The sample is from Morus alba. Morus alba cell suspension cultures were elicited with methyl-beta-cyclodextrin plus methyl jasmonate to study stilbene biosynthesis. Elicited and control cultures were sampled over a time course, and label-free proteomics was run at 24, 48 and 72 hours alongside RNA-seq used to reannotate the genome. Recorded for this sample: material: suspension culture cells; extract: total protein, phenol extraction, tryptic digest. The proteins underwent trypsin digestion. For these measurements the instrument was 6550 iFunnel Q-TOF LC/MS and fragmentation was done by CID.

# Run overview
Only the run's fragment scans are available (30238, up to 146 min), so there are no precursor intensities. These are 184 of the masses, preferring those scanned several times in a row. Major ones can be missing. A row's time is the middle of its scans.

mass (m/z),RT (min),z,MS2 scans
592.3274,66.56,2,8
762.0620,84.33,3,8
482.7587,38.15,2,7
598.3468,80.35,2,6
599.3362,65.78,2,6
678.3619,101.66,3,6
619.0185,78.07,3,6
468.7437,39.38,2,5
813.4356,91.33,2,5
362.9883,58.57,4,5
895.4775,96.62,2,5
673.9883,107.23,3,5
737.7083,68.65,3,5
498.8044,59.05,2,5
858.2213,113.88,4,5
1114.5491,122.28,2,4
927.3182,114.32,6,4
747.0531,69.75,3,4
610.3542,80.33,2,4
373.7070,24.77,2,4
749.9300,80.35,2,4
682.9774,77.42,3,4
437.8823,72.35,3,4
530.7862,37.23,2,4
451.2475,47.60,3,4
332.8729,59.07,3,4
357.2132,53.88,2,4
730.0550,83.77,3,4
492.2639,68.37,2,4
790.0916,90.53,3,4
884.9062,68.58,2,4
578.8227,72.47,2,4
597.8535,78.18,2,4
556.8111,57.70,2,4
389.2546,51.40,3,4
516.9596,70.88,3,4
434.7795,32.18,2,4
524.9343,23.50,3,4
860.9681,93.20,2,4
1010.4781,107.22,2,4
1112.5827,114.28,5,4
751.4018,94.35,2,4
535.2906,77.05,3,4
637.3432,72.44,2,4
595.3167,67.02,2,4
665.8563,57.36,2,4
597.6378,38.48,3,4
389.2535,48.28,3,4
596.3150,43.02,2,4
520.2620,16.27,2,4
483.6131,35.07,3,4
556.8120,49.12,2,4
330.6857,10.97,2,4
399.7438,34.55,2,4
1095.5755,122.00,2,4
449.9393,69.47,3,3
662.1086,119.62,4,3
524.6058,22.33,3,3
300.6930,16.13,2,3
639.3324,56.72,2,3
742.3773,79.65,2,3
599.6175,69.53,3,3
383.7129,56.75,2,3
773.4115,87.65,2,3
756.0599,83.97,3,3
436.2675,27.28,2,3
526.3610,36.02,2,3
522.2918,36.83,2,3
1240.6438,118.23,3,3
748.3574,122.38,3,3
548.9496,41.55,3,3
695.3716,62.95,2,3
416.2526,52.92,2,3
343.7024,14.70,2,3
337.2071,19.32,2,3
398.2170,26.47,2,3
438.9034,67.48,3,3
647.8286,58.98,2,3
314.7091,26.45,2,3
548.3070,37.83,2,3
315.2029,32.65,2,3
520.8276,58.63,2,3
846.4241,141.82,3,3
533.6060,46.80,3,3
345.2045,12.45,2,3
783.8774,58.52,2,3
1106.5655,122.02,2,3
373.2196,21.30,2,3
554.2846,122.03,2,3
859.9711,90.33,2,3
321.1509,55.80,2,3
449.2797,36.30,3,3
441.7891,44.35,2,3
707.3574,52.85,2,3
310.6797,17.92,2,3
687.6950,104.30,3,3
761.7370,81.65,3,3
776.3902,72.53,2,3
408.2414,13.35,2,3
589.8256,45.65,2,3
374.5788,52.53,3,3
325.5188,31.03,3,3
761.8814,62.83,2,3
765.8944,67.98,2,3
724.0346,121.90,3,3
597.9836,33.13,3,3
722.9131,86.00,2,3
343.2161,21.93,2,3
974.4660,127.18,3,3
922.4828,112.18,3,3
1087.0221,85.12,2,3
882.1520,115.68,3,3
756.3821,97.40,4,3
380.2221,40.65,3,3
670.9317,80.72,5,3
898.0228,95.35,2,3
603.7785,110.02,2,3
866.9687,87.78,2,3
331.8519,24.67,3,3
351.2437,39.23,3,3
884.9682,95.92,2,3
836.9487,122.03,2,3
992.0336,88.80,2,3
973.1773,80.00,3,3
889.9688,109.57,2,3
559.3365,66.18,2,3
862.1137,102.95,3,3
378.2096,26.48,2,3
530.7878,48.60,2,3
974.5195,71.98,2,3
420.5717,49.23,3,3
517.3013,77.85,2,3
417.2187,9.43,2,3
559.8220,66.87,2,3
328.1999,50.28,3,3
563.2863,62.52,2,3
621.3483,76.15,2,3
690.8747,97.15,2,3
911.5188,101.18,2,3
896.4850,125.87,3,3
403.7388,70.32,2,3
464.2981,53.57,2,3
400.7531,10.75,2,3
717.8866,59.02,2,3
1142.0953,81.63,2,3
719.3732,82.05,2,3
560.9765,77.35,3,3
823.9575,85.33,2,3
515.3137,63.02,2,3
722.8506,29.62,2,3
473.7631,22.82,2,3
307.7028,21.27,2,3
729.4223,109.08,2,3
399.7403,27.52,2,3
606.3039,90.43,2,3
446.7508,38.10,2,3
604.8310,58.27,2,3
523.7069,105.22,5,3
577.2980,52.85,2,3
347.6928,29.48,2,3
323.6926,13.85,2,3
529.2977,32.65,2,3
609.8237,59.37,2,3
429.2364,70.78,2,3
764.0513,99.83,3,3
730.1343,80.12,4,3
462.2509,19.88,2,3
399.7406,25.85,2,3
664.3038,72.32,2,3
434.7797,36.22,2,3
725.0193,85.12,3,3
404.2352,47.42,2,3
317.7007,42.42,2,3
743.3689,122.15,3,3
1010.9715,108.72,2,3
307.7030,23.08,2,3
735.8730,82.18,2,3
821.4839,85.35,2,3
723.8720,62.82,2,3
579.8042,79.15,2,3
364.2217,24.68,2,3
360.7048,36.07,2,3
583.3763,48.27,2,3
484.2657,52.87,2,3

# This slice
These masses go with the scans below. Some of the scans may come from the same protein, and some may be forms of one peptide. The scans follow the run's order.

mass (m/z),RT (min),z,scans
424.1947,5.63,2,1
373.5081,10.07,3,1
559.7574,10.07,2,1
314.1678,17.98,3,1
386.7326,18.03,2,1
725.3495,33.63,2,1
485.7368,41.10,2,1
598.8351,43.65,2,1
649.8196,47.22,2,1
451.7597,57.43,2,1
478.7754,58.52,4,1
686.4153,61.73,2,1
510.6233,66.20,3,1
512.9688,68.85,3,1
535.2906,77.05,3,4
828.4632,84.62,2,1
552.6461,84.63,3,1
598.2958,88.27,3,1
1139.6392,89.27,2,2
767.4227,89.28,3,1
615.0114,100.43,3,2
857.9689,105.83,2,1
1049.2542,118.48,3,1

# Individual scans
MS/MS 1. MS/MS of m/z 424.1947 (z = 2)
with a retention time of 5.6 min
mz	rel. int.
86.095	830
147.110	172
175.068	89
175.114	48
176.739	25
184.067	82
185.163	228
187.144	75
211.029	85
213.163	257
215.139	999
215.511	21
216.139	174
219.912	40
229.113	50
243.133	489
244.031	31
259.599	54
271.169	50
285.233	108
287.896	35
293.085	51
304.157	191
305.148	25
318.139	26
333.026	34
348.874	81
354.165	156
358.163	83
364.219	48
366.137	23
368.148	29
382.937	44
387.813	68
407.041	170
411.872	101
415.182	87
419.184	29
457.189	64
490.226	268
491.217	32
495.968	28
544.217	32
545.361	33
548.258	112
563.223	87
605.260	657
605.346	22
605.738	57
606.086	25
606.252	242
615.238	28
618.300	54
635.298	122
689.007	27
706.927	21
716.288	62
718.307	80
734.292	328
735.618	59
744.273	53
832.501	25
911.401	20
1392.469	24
Sequence: LEDADER (very strong)
Protein: RuBisCO large subunit-binding protein subunit alpha (L484_007494, W9SAI5, Morus notabilis)
Matched peaks:
304.16: y2
419.18: y3
490.23: y4
605.26: y5
734.29: y6
243.13: b2
358.16: b3
544.22: b5
716.29: y6-18
215.14: a2
415.18: p-18^2
86.10: Imm-L/I

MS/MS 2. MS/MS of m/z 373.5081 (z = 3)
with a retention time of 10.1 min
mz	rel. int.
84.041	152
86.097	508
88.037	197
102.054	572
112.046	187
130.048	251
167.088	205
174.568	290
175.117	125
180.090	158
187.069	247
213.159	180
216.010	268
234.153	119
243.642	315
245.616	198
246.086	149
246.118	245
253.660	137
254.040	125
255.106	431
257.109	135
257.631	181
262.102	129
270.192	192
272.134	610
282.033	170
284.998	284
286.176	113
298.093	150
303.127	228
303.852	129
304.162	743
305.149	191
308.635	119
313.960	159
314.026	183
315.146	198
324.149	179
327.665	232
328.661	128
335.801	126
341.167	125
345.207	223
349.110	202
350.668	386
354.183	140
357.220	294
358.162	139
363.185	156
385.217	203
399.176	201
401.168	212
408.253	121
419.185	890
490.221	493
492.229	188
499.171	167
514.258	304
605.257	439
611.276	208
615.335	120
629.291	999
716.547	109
Relative to scan 1, this peptide measures about 271.13 Da heavier. The peaks in common include scan 1's y2, y3, y4 and y5. Shifted by that mass: scan 1's b2 to 514.26 (b4 here), b3 to 629.29 (b5 here).
Sequence: DRLEDADER (very strong)
Protein: RuBisCO large subunit-binding protein subunit alpha (L484_007494, W9SAI5, Morus notabilis)
Matched peaks:
175.12: y1
304.16: y2
419.19: y3
490.22: y4
245.62: y4^2
605.26: y5
303.13: y5^2
272.13: b2
385.22: b3
514.26: b4
257.63: b4^2
629.29: b5
315.15: b5^2
350.67: b6^2
401.17: y3-18
255.11: b2-17
611.28: b5-18
399.18: b7-18^2
88.04: a1
357.22: a3
187.07: int(DA)
270.19: int(RL)
86.10: Imm-L/I
102.05: Imm-E

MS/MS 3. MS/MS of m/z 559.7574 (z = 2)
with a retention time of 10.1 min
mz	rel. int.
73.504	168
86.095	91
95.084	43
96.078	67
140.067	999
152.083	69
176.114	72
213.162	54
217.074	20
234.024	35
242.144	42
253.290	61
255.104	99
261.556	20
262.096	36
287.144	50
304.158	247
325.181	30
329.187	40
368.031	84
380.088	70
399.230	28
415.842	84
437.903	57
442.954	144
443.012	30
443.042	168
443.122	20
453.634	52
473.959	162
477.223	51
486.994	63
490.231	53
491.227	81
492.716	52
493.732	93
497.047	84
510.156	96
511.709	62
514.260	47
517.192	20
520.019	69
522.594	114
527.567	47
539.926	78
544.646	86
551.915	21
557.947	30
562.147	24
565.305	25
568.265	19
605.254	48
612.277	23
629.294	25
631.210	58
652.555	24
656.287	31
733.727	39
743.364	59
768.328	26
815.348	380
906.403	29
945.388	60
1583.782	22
The same neutral mass as scan 2, at another charge and at about the same time. Shared peaks include scan 2's b4, b5, y2, y4 and y5.
Sequence: DRLEDADER (strong)
Protein: RuBisCO large subunit-binding protein subunit alpha (L484_007494, W9SAI5, Morus notabilis)
Matched peaks:
304.16: y2
490.23: y4
605.25: y5
514.26: b4
629.29: b5
815.35: b7
493.73: y8-17^2
86.10: Imm-L/I

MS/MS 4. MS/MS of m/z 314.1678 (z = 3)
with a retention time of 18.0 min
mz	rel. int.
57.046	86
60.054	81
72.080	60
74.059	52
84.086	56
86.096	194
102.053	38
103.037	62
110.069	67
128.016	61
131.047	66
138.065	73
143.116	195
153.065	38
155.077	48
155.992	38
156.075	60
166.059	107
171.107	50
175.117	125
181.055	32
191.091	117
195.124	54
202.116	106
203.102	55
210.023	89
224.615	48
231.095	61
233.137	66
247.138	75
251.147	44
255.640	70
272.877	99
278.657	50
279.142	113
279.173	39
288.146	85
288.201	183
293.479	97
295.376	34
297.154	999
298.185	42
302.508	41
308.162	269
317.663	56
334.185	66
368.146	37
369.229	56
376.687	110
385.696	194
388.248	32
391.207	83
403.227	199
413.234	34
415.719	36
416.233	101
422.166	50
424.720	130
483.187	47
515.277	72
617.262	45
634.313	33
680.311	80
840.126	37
Sequence: GIHTEDLR (strong)
Protein: RWD domain-containing protein 1 (L484_008117, W9QFF9, Morus notabilis)
Matched peaks:
175.12: y1
288.20: y2
403.23: y3
202.12: y3^2
385.70: y6^2
376.69: y6-18^2
391.21: b4-18
143.12: a2
308.16: p-18^3
74.06: Imm-T
86.10: Imm-L/I
102.05: Imm-E
110.07: Imm-H

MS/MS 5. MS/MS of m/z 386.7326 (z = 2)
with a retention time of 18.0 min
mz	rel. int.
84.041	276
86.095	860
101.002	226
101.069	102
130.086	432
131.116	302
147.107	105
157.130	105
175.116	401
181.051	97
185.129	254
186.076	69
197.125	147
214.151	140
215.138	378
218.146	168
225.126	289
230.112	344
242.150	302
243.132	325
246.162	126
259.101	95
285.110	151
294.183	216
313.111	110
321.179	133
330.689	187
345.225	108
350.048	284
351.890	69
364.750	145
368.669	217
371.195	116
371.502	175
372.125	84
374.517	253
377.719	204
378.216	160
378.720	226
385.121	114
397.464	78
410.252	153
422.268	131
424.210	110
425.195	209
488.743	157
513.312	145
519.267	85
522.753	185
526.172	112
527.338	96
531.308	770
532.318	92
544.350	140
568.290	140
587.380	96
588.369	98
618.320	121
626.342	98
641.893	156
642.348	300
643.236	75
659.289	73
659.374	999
Sequence: IQELAAK (moderate)
Protein: Nucleoporin autopeptidase (L484_011825, W9SV07, Morus notabilis), if the peptide is right
Matched peaks:
218.15: y2
531.31: y5
659.37: y6
242.15: b2
371.20: b3
626.34: b6
130.09: y1-17
513.31: y5-18
642.35: y6-17
321.18: y6-18^2
225.13: b2-17
214.15: a2
377.72: p-18^2
378.22: p-17^2
86.10: Imm-L/I
101.07: Imm-Q

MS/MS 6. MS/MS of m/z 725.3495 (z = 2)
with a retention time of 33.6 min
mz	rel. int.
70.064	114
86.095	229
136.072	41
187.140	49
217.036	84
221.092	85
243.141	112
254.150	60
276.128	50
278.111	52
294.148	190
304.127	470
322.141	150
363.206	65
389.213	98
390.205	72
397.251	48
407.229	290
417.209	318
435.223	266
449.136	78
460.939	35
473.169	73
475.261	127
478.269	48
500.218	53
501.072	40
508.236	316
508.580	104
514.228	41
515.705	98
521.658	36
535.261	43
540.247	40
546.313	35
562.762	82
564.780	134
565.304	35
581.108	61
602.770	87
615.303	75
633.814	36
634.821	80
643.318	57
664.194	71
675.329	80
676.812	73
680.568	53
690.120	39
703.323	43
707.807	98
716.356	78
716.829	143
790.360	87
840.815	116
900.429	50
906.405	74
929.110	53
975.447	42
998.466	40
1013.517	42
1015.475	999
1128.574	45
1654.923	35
Sequence: YGTLPQDEASAAAR (strong)
Protein: WPP domain-containing protein (L484_006808, W9S572, Morus notabilis)
Matched peaks:
475.26: y5
675.33: y7
790.36: y8
1015.48: y10
508.24: y10^2
1128.57: y11
564.78: y11^2
615.30: y12^2
221.09: b2
322.14: b3
435.22: b4
975.45: b9
900.43: y9-18
998.47: y10-17
634.82: y13-18^2
304.13: b3-18
417.21: b4-18
643.32: b6-17
294.15: a3
407.23: a4
716.36: p-18^2
716.83: p-17^2
70.06: Imm-P
86.10: Imm-L/I

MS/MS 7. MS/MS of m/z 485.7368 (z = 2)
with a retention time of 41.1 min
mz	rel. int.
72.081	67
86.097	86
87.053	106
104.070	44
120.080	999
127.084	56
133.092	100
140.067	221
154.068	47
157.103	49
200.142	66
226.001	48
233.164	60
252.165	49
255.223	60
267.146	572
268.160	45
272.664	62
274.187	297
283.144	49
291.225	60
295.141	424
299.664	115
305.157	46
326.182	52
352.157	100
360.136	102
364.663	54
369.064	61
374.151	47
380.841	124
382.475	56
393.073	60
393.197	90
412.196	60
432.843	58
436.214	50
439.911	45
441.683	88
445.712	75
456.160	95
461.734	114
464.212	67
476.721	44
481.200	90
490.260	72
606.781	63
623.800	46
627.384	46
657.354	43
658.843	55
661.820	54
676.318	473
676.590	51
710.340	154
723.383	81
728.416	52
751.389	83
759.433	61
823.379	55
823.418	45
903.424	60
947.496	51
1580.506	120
Sequence: FFGETDVR (strong)
Protein: Nucleoporin autopeptidase (L484_011825, W9SV07, Morus notabilis)
Matched peaks:
274.19: y2
490.26: y4
676.32: y6
823.38: y7
412.20: y7^2
295.14: b2
352.16: b3
481.20: b4
267.15: a2
476.72: p-18^2
72.08: Imm-V
120.08: Imm-F

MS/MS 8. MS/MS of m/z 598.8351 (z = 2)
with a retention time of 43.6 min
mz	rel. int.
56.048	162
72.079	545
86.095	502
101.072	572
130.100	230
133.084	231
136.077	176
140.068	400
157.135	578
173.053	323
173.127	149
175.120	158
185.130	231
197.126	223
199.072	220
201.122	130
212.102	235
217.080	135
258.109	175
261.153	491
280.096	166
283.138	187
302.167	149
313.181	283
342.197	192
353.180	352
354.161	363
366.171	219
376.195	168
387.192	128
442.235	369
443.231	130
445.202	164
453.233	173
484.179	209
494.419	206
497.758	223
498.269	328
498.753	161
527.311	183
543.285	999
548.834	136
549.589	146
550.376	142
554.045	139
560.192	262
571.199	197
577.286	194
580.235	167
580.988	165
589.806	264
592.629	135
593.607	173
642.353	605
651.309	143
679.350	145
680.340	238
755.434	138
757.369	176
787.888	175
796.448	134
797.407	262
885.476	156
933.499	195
Sequence: ALQELVPNANK (very strong)
Protein: BHLH domain-containing protein (L484_002940, W9QTC8, Morus notabilis)
Matched peaks:
261.15: y2
543.29: y5
642.35: y6
755.43: y7
185.13: b2
313.18: b3
442.24: b4
497.76: y9-18^2
157.14: a2
283.14: int(PNA)
342.20: int(ELV)
72.08: Imm-V
86.10: Imm-L/I
101.07: Imm-Q

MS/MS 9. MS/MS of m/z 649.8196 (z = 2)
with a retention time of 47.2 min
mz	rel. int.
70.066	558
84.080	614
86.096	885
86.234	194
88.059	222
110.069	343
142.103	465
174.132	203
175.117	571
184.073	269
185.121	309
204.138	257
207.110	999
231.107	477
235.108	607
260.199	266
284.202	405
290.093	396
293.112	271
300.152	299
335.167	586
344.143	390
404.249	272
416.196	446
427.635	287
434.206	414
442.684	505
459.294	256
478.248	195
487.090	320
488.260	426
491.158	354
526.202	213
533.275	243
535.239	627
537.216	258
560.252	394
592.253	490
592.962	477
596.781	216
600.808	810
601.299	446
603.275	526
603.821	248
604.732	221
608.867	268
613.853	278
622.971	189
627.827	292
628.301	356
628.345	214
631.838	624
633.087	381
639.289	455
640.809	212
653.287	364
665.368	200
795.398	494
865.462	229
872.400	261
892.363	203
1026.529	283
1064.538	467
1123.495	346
Sequence: SFGAAVIYNNDK (strong)
Protein: Aquaporin PIP2-7 (L484_008370, W9RXC2, Morus notabilis)
Matched peaks:
653.29: y5
1064.54: y10
235.11: b2
434.21: b5
533.28: b6
416.20: b5-18
628.35: b7-18
207.11: a2
640.81: p-18^2
84.08: Imm-K-17
86.10: Imm-L/I

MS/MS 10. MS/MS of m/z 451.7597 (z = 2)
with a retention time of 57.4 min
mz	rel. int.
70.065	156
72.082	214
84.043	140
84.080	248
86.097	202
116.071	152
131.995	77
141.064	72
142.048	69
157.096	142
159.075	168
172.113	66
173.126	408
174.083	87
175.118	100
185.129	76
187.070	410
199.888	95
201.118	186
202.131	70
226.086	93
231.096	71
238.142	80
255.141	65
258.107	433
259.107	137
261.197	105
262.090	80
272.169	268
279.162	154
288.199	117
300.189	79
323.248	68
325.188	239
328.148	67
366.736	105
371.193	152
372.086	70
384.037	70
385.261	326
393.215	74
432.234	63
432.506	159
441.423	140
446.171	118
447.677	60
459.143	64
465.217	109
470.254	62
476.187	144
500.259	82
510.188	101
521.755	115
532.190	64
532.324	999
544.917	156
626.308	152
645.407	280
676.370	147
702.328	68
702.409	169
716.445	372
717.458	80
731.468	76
Sequence: ADALFLPR (very strong)
Protein: Nucleoporin autopeptidase (L484_011825, W9SV07, Morus notabilis)
Matched peaks:
175.12: y1
272.17: y2
385.26: y3
532.32: y4
645.41: y5
716.45: y6
187.07: b2
258.11: b3
371.19: b4
255.14: y2-17
159.08: a2
185.13: int(AL)
70.07: Imm-P
86.10: Imm-L/I

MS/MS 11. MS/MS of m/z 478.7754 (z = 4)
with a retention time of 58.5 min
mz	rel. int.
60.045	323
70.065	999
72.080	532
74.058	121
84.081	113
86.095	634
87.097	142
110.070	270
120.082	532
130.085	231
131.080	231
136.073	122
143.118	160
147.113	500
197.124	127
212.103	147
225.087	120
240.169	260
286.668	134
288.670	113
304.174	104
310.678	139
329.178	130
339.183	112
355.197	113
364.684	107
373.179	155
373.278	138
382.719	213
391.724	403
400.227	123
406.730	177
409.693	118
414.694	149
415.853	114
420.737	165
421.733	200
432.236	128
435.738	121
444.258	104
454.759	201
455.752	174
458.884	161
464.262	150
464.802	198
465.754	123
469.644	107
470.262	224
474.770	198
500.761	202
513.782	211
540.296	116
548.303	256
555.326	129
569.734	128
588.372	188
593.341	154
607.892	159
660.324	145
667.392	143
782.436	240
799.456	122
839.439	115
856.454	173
Sequence: no reliable match

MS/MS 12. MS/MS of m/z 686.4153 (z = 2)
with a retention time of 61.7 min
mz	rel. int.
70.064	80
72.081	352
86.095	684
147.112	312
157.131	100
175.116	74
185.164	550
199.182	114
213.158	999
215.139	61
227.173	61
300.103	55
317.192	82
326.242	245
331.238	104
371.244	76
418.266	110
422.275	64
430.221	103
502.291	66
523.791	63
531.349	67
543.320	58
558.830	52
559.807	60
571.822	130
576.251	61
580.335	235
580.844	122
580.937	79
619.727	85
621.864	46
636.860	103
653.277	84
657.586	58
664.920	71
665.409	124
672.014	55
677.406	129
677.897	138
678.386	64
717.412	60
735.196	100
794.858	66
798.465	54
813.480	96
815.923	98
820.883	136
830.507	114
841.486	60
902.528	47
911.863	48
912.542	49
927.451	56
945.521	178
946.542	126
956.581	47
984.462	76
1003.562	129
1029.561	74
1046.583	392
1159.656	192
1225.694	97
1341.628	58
Sequence: VLITDQK(carb)ISAIK (strong)
Protein: RuBisCO large subunit-binding protein subunit alpha (L484_007494, W9SAI5, Morus notabilis)
Matched peaks:
147.11: y1
331.24: y3
418.27: y4
531.35: y5
830.51: y7
945.52: y8
1046.58: y9
523.79: y9^2
1159.66: y10
580.34: y10^2
213.16: b2
326.24: b3
841.49: b7
1225.69: b11
813.48: y7-17
1029.56: y9-17
571.82: y10-17^2
185.16: a2
677.41: p-18^2
677.90: p-17^2
215.14: int(IT)
227.17: int(LI)
72.08: Imm-V
86.10: Imm-L/I

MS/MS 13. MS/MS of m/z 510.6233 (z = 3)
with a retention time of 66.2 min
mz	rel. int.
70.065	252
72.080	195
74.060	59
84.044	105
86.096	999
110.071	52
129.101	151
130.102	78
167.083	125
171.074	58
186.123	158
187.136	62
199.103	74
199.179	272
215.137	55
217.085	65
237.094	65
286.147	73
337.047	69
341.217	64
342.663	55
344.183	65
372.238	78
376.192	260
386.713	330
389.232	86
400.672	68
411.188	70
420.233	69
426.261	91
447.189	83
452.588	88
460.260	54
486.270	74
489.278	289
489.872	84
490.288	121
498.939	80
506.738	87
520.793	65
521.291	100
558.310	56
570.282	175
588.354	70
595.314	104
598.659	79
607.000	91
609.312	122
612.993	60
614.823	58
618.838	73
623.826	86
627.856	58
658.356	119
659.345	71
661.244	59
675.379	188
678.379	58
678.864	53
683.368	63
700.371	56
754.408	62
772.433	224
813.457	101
Sequence: LIETLSTPSVLSNR (strong)
Protein: WPP domain-containing protein (L484_006808, W9S572, Morus notabilis)
Matched peaks:
376.19: y3
489.28: y4
588.35: y5
675.38: y6
772.43: y7
386.71: y7^2
658.36: y6-17
754.41: y7-18
700.37: y13-17^2
199.18: a2
215.14: int(TL)
344.18: int(IET)
70.07: Imm-P
72.08: Imm-V
74.06: Imm-T
84.04: Imm-E-18
86.10: Imm-L/I

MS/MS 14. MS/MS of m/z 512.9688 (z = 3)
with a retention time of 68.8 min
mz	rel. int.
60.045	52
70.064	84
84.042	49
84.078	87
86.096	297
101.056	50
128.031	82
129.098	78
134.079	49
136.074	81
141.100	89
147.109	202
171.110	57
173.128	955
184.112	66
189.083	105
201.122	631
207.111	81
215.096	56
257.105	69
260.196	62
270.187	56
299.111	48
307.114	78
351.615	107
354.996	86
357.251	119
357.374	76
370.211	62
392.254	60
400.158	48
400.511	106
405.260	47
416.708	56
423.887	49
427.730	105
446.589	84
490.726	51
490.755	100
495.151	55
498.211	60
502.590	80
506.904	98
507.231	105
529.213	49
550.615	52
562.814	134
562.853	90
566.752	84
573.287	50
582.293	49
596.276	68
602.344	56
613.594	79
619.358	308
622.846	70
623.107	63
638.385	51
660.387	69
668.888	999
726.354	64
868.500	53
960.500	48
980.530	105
Sequence: SLVIRPAEQWPLK (strong)
Protein: Nucleoporin autopeptidase (L484_011825, W9SV07, Morus notabilis)
Matched peaks:
260.20: y2
357.25: y3
562.81: y9^2
619.36: y10^2
668.89: y11^2
201.12: b2
427.73: y7-17^2
660.39: y11-17^2
60.05: a1
173.13: a2
70.06: Imm-P
86.10: Imm-L/I

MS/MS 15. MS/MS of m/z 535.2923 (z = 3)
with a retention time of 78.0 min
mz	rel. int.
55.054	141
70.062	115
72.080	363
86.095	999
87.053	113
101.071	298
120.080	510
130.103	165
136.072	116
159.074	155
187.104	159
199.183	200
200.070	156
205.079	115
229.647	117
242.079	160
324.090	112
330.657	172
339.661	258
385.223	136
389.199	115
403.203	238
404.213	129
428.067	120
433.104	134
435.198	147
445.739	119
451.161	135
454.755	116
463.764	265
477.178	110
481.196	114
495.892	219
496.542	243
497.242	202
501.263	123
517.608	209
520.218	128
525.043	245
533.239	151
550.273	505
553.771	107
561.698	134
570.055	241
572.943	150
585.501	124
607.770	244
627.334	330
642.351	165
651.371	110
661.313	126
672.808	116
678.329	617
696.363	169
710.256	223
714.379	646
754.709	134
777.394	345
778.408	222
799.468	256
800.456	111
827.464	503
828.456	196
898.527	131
Sequence: RLDLESLVQFNNR (very strong)
Protein: Nucleoporin autopeptidase (L484_011825, W9SV07, Morus notabilis)
Matched peaks:
403.20: y3
550.27: y4
678.33: y5
339.66: y5^2
777.39: y6
389.20: y6^2
445.74: y7^2
553.77: y9^2
385.22: b3
627.33: b5
714.38: b6
827.46: b7
463.76: b8^2
533.24: y4-17
661.31: y5-17
696.36: b6-18
454.76: b8-18^2
799.47: a7
72.08: Imm-V
86.10: Imm-L/I
101.07: Imm-Q
120.08: Imm-F

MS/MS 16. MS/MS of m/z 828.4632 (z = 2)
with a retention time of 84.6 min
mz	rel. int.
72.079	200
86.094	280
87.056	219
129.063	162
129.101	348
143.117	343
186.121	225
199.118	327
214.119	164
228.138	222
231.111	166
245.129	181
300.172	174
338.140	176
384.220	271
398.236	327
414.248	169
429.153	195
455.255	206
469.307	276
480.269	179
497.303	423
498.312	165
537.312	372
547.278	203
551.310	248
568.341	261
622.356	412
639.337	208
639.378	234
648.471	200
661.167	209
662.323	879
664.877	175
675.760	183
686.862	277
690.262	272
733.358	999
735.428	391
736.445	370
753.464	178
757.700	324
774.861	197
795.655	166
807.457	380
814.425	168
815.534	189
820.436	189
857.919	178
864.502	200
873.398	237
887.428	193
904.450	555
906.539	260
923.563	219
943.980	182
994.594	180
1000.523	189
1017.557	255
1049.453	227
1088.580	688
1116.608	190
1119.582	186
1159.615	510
Sequence: GILNVAAIK(carb)APGFGER (strong)
Protein: RuBisCO large subunit-binding protein subunit alpha (L484_007494, W9SAI5, Morus notabilis)
Matched peaks:
662.32: y6
733.36: y7
904.45: y8
1017.56: y9
1088.58: y10
1159.62: y11
686.86: y13^2
398.24: b4
497.30: b5
568.34: b6
639.38: b7
923.56: b9
994.59: b10
887.43: y8-17
1000.52: y9-17
551.31: b6-17
622.36: b7-17
735.43: b8-17
906.54: b9-17
143.12: a2
469.31: a5
186.12: int(NV-28)
214.12: int(NV)
72.08: Imm-V
86.09: Imm-L/I
87.06: Imm-N

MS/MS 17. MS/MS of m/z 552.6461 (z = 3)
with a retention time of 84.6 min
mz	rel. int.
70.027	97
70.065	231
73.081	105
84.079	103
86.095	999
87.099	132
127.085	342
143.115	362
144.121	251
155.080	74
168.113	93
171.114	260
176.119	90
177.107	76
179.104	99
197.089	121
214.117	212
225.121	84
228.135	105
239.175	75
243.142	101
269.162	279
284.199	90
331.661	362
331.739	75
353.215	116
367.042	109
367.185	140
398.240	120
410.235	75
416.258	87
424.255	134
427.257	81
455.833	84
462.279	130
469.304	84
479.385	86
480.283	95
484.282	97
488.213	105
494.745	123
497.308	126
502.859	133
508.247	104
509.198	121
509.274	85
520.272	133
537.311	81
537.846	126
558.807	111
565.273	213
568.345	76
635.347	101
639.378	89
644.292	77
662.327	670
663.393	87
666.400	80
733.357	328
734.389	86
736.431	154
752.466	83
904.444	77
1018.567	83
Same neutral mass as scan 16, in a different charge state and at about the same time. Shared peaks include that scan's b4, b5, b6, b7, y6 and y7.
Sequence: GILNVAAIK(carb)APGFGER (strong)
Protein: RuBisCO large subunit-binding protein subunit alpha (L484_007494, W9SAI5, Morus notabilis)
Matched peaks:
508.25: y4
565.27: y5
662.33: y6
331.66: y6^2
733.36: y7
367.19: y7^2
509.27: y9^2
171.11: b2
284.20: b3
398.24: b4
497.31: b5
568.35: b6
639.38: b7
752.47: b8
462.28: b9^2
480.28: b5-17
143.12: a2
127.09: int(PG-28)
155.08: int(PG)
214.12: int(NV)
228.14: int(LN)
488.21: int(PGFGE)
70.07: Imm-P
86.10: Imm-L/I
87.10: Imm-L/I 13C

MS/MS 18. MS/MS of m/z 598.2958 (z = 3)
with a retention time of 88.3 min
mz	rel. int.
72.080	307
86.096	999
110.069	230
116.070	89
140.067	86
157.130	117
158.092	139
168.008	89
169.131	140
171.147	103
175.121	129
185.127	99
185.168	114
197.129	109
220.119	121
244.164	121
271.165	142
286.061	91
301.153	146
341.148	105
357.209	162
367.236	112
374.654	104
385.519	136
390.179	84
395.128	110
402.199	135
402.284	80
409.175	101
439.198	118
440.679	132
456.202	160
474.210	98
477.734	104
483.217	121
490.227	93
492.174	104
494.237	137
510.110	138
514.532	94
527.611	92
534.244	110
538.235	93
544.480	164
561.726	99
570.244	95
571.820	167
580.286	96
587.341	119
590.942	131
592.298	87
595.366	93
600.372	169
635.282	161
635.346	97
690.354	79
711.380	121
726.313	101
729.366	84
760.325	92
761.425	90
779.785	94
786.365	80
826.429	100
Sequence: no reliable match

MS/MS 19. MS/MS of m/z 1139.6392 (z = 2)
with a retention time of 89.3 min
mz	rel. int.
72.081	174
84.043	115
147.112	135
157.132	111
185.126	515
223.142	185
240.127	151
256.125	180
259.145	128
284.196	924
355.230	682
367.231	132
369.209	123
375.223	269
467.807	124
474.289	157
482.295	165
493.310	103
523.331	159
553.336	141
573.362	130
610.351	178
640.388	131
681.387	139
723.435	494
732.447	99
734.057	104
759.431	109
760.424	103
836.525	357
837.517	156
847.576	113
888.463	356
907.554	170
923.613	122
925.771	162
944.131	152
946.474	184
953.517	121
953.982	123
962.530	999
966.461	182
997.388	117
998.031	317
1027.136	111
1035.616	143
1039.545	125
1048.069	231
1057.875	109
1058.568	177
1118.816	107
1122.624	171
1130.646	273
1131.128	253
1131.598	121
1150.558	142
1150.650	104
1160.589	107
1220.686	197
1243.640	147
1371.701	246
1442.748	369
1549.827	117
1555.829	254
Sequence: ALVAPASLIAQNAGIEGEVVVEK (very strong)
Protein: RuBisCO large subunit-binding protein subunit alpha (L484_007494, W9SAI5, Morus notabilis)
Matched peaks:
147.11: y1
375.22: y3
474.29: y4
573.36: y5
759.43: y7
888.46: y8
1058.57: y10
1243.64: y12
1371.70: y13
1442.75: y14
1555.83: y15
962.53: y19^2
998.03: y20^2
185.13: b2
284.20: b3
355.23: b4
523.33: b6
610.35: b7
723.44: b8
836.53: b9
907.55: b10
1035.62: b11
1220.69: b13
953.52: y19-18^2
157.13: a2
1130.65: p-18^2
1131.13: p-17^2
369.21: int(PASL)
482.30: int(PASLI)
72.08: Imm-V
84.04: Imm-E-18

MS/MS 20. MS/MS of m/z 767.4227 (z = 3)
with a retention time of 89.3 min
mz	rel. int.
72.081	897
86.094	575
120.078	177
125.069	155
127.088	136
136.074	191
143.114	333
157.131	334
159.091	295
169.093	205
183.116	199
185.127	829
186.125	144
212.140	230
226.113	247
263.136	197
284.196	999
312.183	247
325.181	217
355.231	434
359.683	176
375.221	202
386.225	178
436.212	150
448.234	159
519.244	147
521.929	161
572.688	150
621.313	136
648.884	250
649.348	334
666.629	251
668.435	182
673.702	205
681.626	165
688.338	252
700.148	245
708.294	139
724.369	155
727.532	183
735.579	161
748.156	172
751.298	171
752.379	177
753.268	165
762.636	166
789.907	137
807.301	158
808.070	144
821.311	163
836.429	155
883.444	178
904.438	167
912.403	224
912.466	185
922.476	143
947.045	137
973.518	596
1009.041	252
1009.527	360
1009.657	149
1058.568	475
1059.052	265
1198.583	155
Sequence: no peptide assigned

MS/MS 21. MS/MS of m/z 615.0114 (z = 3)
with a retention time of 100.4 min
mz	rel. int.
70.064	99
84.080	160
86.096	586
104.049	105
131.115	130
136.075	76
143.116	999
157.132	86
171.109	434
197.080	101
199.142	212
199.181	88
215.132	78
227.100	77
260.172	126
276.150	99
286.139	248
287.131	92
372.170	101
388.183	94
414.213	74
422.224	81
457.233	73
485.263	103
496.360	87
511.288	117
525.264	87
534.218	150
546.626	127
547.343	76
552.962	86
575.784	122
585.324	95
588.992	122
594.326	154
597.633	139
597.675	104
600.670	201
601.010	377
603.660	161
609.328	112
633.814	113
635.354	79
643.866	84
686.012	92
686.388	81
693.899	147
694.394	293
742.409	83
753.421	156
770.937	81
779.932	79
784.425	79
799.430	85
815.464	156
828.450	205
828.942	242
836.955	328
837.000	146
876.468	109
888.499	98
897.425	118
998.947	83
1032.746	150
Sequence: no confident match

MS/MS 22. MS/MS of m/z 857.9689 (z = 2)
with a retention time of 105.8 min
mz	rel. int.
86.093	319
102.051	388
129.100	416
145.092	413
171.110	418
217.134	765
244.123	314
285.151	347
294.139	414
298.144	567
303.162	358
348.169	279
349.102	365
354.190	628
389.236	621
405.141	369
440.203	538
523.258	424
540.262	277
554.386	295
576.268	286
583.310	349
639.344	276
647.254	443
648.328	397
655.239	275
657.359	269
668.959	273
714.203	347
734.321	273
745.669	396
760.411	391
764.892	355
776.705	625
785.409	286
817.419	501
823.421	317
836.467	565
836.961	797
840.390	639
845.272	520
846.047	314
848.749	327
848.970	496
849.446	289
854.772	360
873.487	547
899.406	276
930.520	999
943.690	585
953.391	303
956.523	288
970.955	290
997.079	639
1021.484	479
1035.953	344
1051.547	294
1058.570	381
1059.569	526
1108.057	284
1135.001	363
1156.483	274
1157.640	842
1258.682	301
Sequence: GIDK(carb)TVQGLIEELEK (strong)
Protein: RuBisCO large subunit-binding protein subunit alpha (L484_007494, W9SAI5, Morus notabilis)
Matched peaks:
389.24: y3
760.41: y6
873.49: y7
930.52: y8
1058.57: y9
1157.64: y10
1258.68: y11
171.11: b2
657.36: b6
785.41: b7
639.34: b6-18
848.97: p-18^2
849.45: p-17^2

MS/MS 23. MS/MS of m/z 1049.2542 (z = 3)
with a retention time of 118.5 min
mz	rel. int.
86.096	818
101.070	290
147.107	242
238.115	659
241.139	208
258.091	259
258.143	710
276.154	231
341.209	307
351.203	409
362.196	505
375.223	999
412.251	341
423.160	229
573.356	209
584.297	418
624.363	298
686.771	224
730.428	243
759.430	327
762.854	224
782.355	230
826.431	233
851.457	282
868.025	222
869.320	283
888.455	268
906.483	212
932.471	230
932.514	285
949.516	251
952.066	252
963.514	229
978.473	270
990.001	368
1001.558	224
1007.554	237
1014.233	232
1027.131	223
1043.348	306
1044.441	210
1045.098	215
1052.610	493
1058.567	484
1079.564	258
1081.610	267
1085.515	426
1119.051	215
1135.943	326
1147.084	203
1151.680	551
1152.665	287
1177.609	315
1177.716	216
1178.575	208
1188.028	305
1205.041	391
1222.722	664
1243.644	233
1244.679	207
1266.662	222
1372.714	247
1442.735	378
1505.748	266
Sequence: LGADIVQK(carb)ALVAPASLIAQNAGIEGEVVVEK (very weak)
Protein: RuBisCO large subunit-binding protein subunit alpha (L484_007494, W9SAI5, Morus notabilis), if the peptide is right
Matched peaks:
276.15: y2
375.22: y3
573.36: y5
759.43: y7
888.46: y8
1001.56: y9
1058.57: y10
1243.64: y12
1442.74: y14
1052.61: b10
1151.68: b11
1222.72: b12
952.07: b19^2
258.14: y2-18
851.46: b8-17
730.43: b15-18^2
86.10: Imm-L/I
101.07: Imm-Q

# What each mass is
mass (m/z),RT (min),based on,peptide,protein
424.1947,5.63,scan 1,LEDADER,RuBisCO large subunit-binding protein subunit alpha (W9SAI5)
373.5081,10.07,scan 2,DRLEDADER,RuBisCO large subunit-binding protein subunit alpha (W9SAI5)
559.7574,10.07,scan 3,DRLEDADER,RuBisCO large subunit-binding protein subunit alpha (W9SAI5)
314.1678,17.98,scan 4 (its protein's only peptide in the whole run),GIHTEDLR,RWD domain-containing protein 1 (W9QFF9) (rests on one peptide)
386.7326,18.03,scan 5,IQELAAK (uncertain),"Nucleoporin autopeptidase (W9SV07), if the peptide is right"
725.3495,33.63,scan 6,YGTLPQDEASAAAR,WPP domain-containing protein (W9S572)
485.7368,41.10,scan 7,FFGETDVR,Nucleoporin autopeptidase (W9SV07)
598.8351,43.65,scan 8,ALQELVPNANK,BHLH domain-containing protein (W9QTC8)
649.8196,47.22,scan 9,SFGAAVIYNNDK,Aquaporin PIP2-7 (W9RXC2)
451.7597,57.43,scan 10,ADALFLPR,Nucleoporin autopeptidase (W9SV07)
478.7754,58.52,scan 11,unassigned,-
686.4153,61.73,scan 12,VLITDQK(carb)ISAIK,RuBisCO large subunit-binding protein subunit alpha (W9SAI5)
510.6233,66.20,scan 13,LIETLSTPSVLSNR,WPP domain-containing protein (W9S572)
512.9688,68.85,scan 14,SLVIRPAEQWPLK,Nucleoporin autopeptidase (W9SV07)
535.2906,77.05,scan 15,RLDLESLVQFNNR,Nucleoporin autopeptidase (W9SV07)
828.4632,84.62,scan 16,GILNVAAIK(carb)APGFGER,RuBisCO large subunit-binding protein subunit alpha (W9SAI5)
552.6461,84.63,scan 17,GILNVAAIK(carb)APGFGER,RuBisCO large subunit-binding protein subunit alpha (W9SAI5)
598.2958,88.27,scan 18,unassigned,-
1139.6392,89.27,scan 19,ALVAPASLIAQNAGIEGEVVVEK,RuBisCO large subunit-binding protein subunit alpha (W9SAI5)
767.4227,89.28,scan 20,unassigned,-
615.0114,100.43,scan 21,unassigned,-
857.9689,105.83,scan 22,GIDK(carb)TVQGLIEELEK,RuBisCO large subunit-binding protein subunit alpha (W9SAI5)
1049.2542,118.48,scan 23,LGADIVQK(carb)ALVAPASLIAQNAGIEGEVVVEK (only a guess),"RuBisCO large subunit-binding protein subunit alpha (W9SAI5), if the peptide is right"

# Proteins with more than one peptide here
- Scans 1, 2, 3, 12, 16, 17, 19 and 22: 6 peptides of RuBisCO large subunit-binding protein subunit alpha (L484_007494, W9SAI5, Morus notabilis). These scans cover residues 162-176, 263-274, 312-327, 474-482 and 491-513 of its 585 residues. Scan 23 may belong here too.
- Scans 6 and 13: 2 peptides of WPP domain-containing protein (L484_006808, W9S572, Morus notabilis). These scans cover residues 61-88 of its 158 residues.
- Scans 7, 10, 14 and 15: 4 peptides of Nucleoporin autopeptidase (L484_011825, W9SV07, Morus notabilis). These scans cover residues 722-729, 734-746 and 897-917 of its 1018 residues. Scan 5 may belong here too.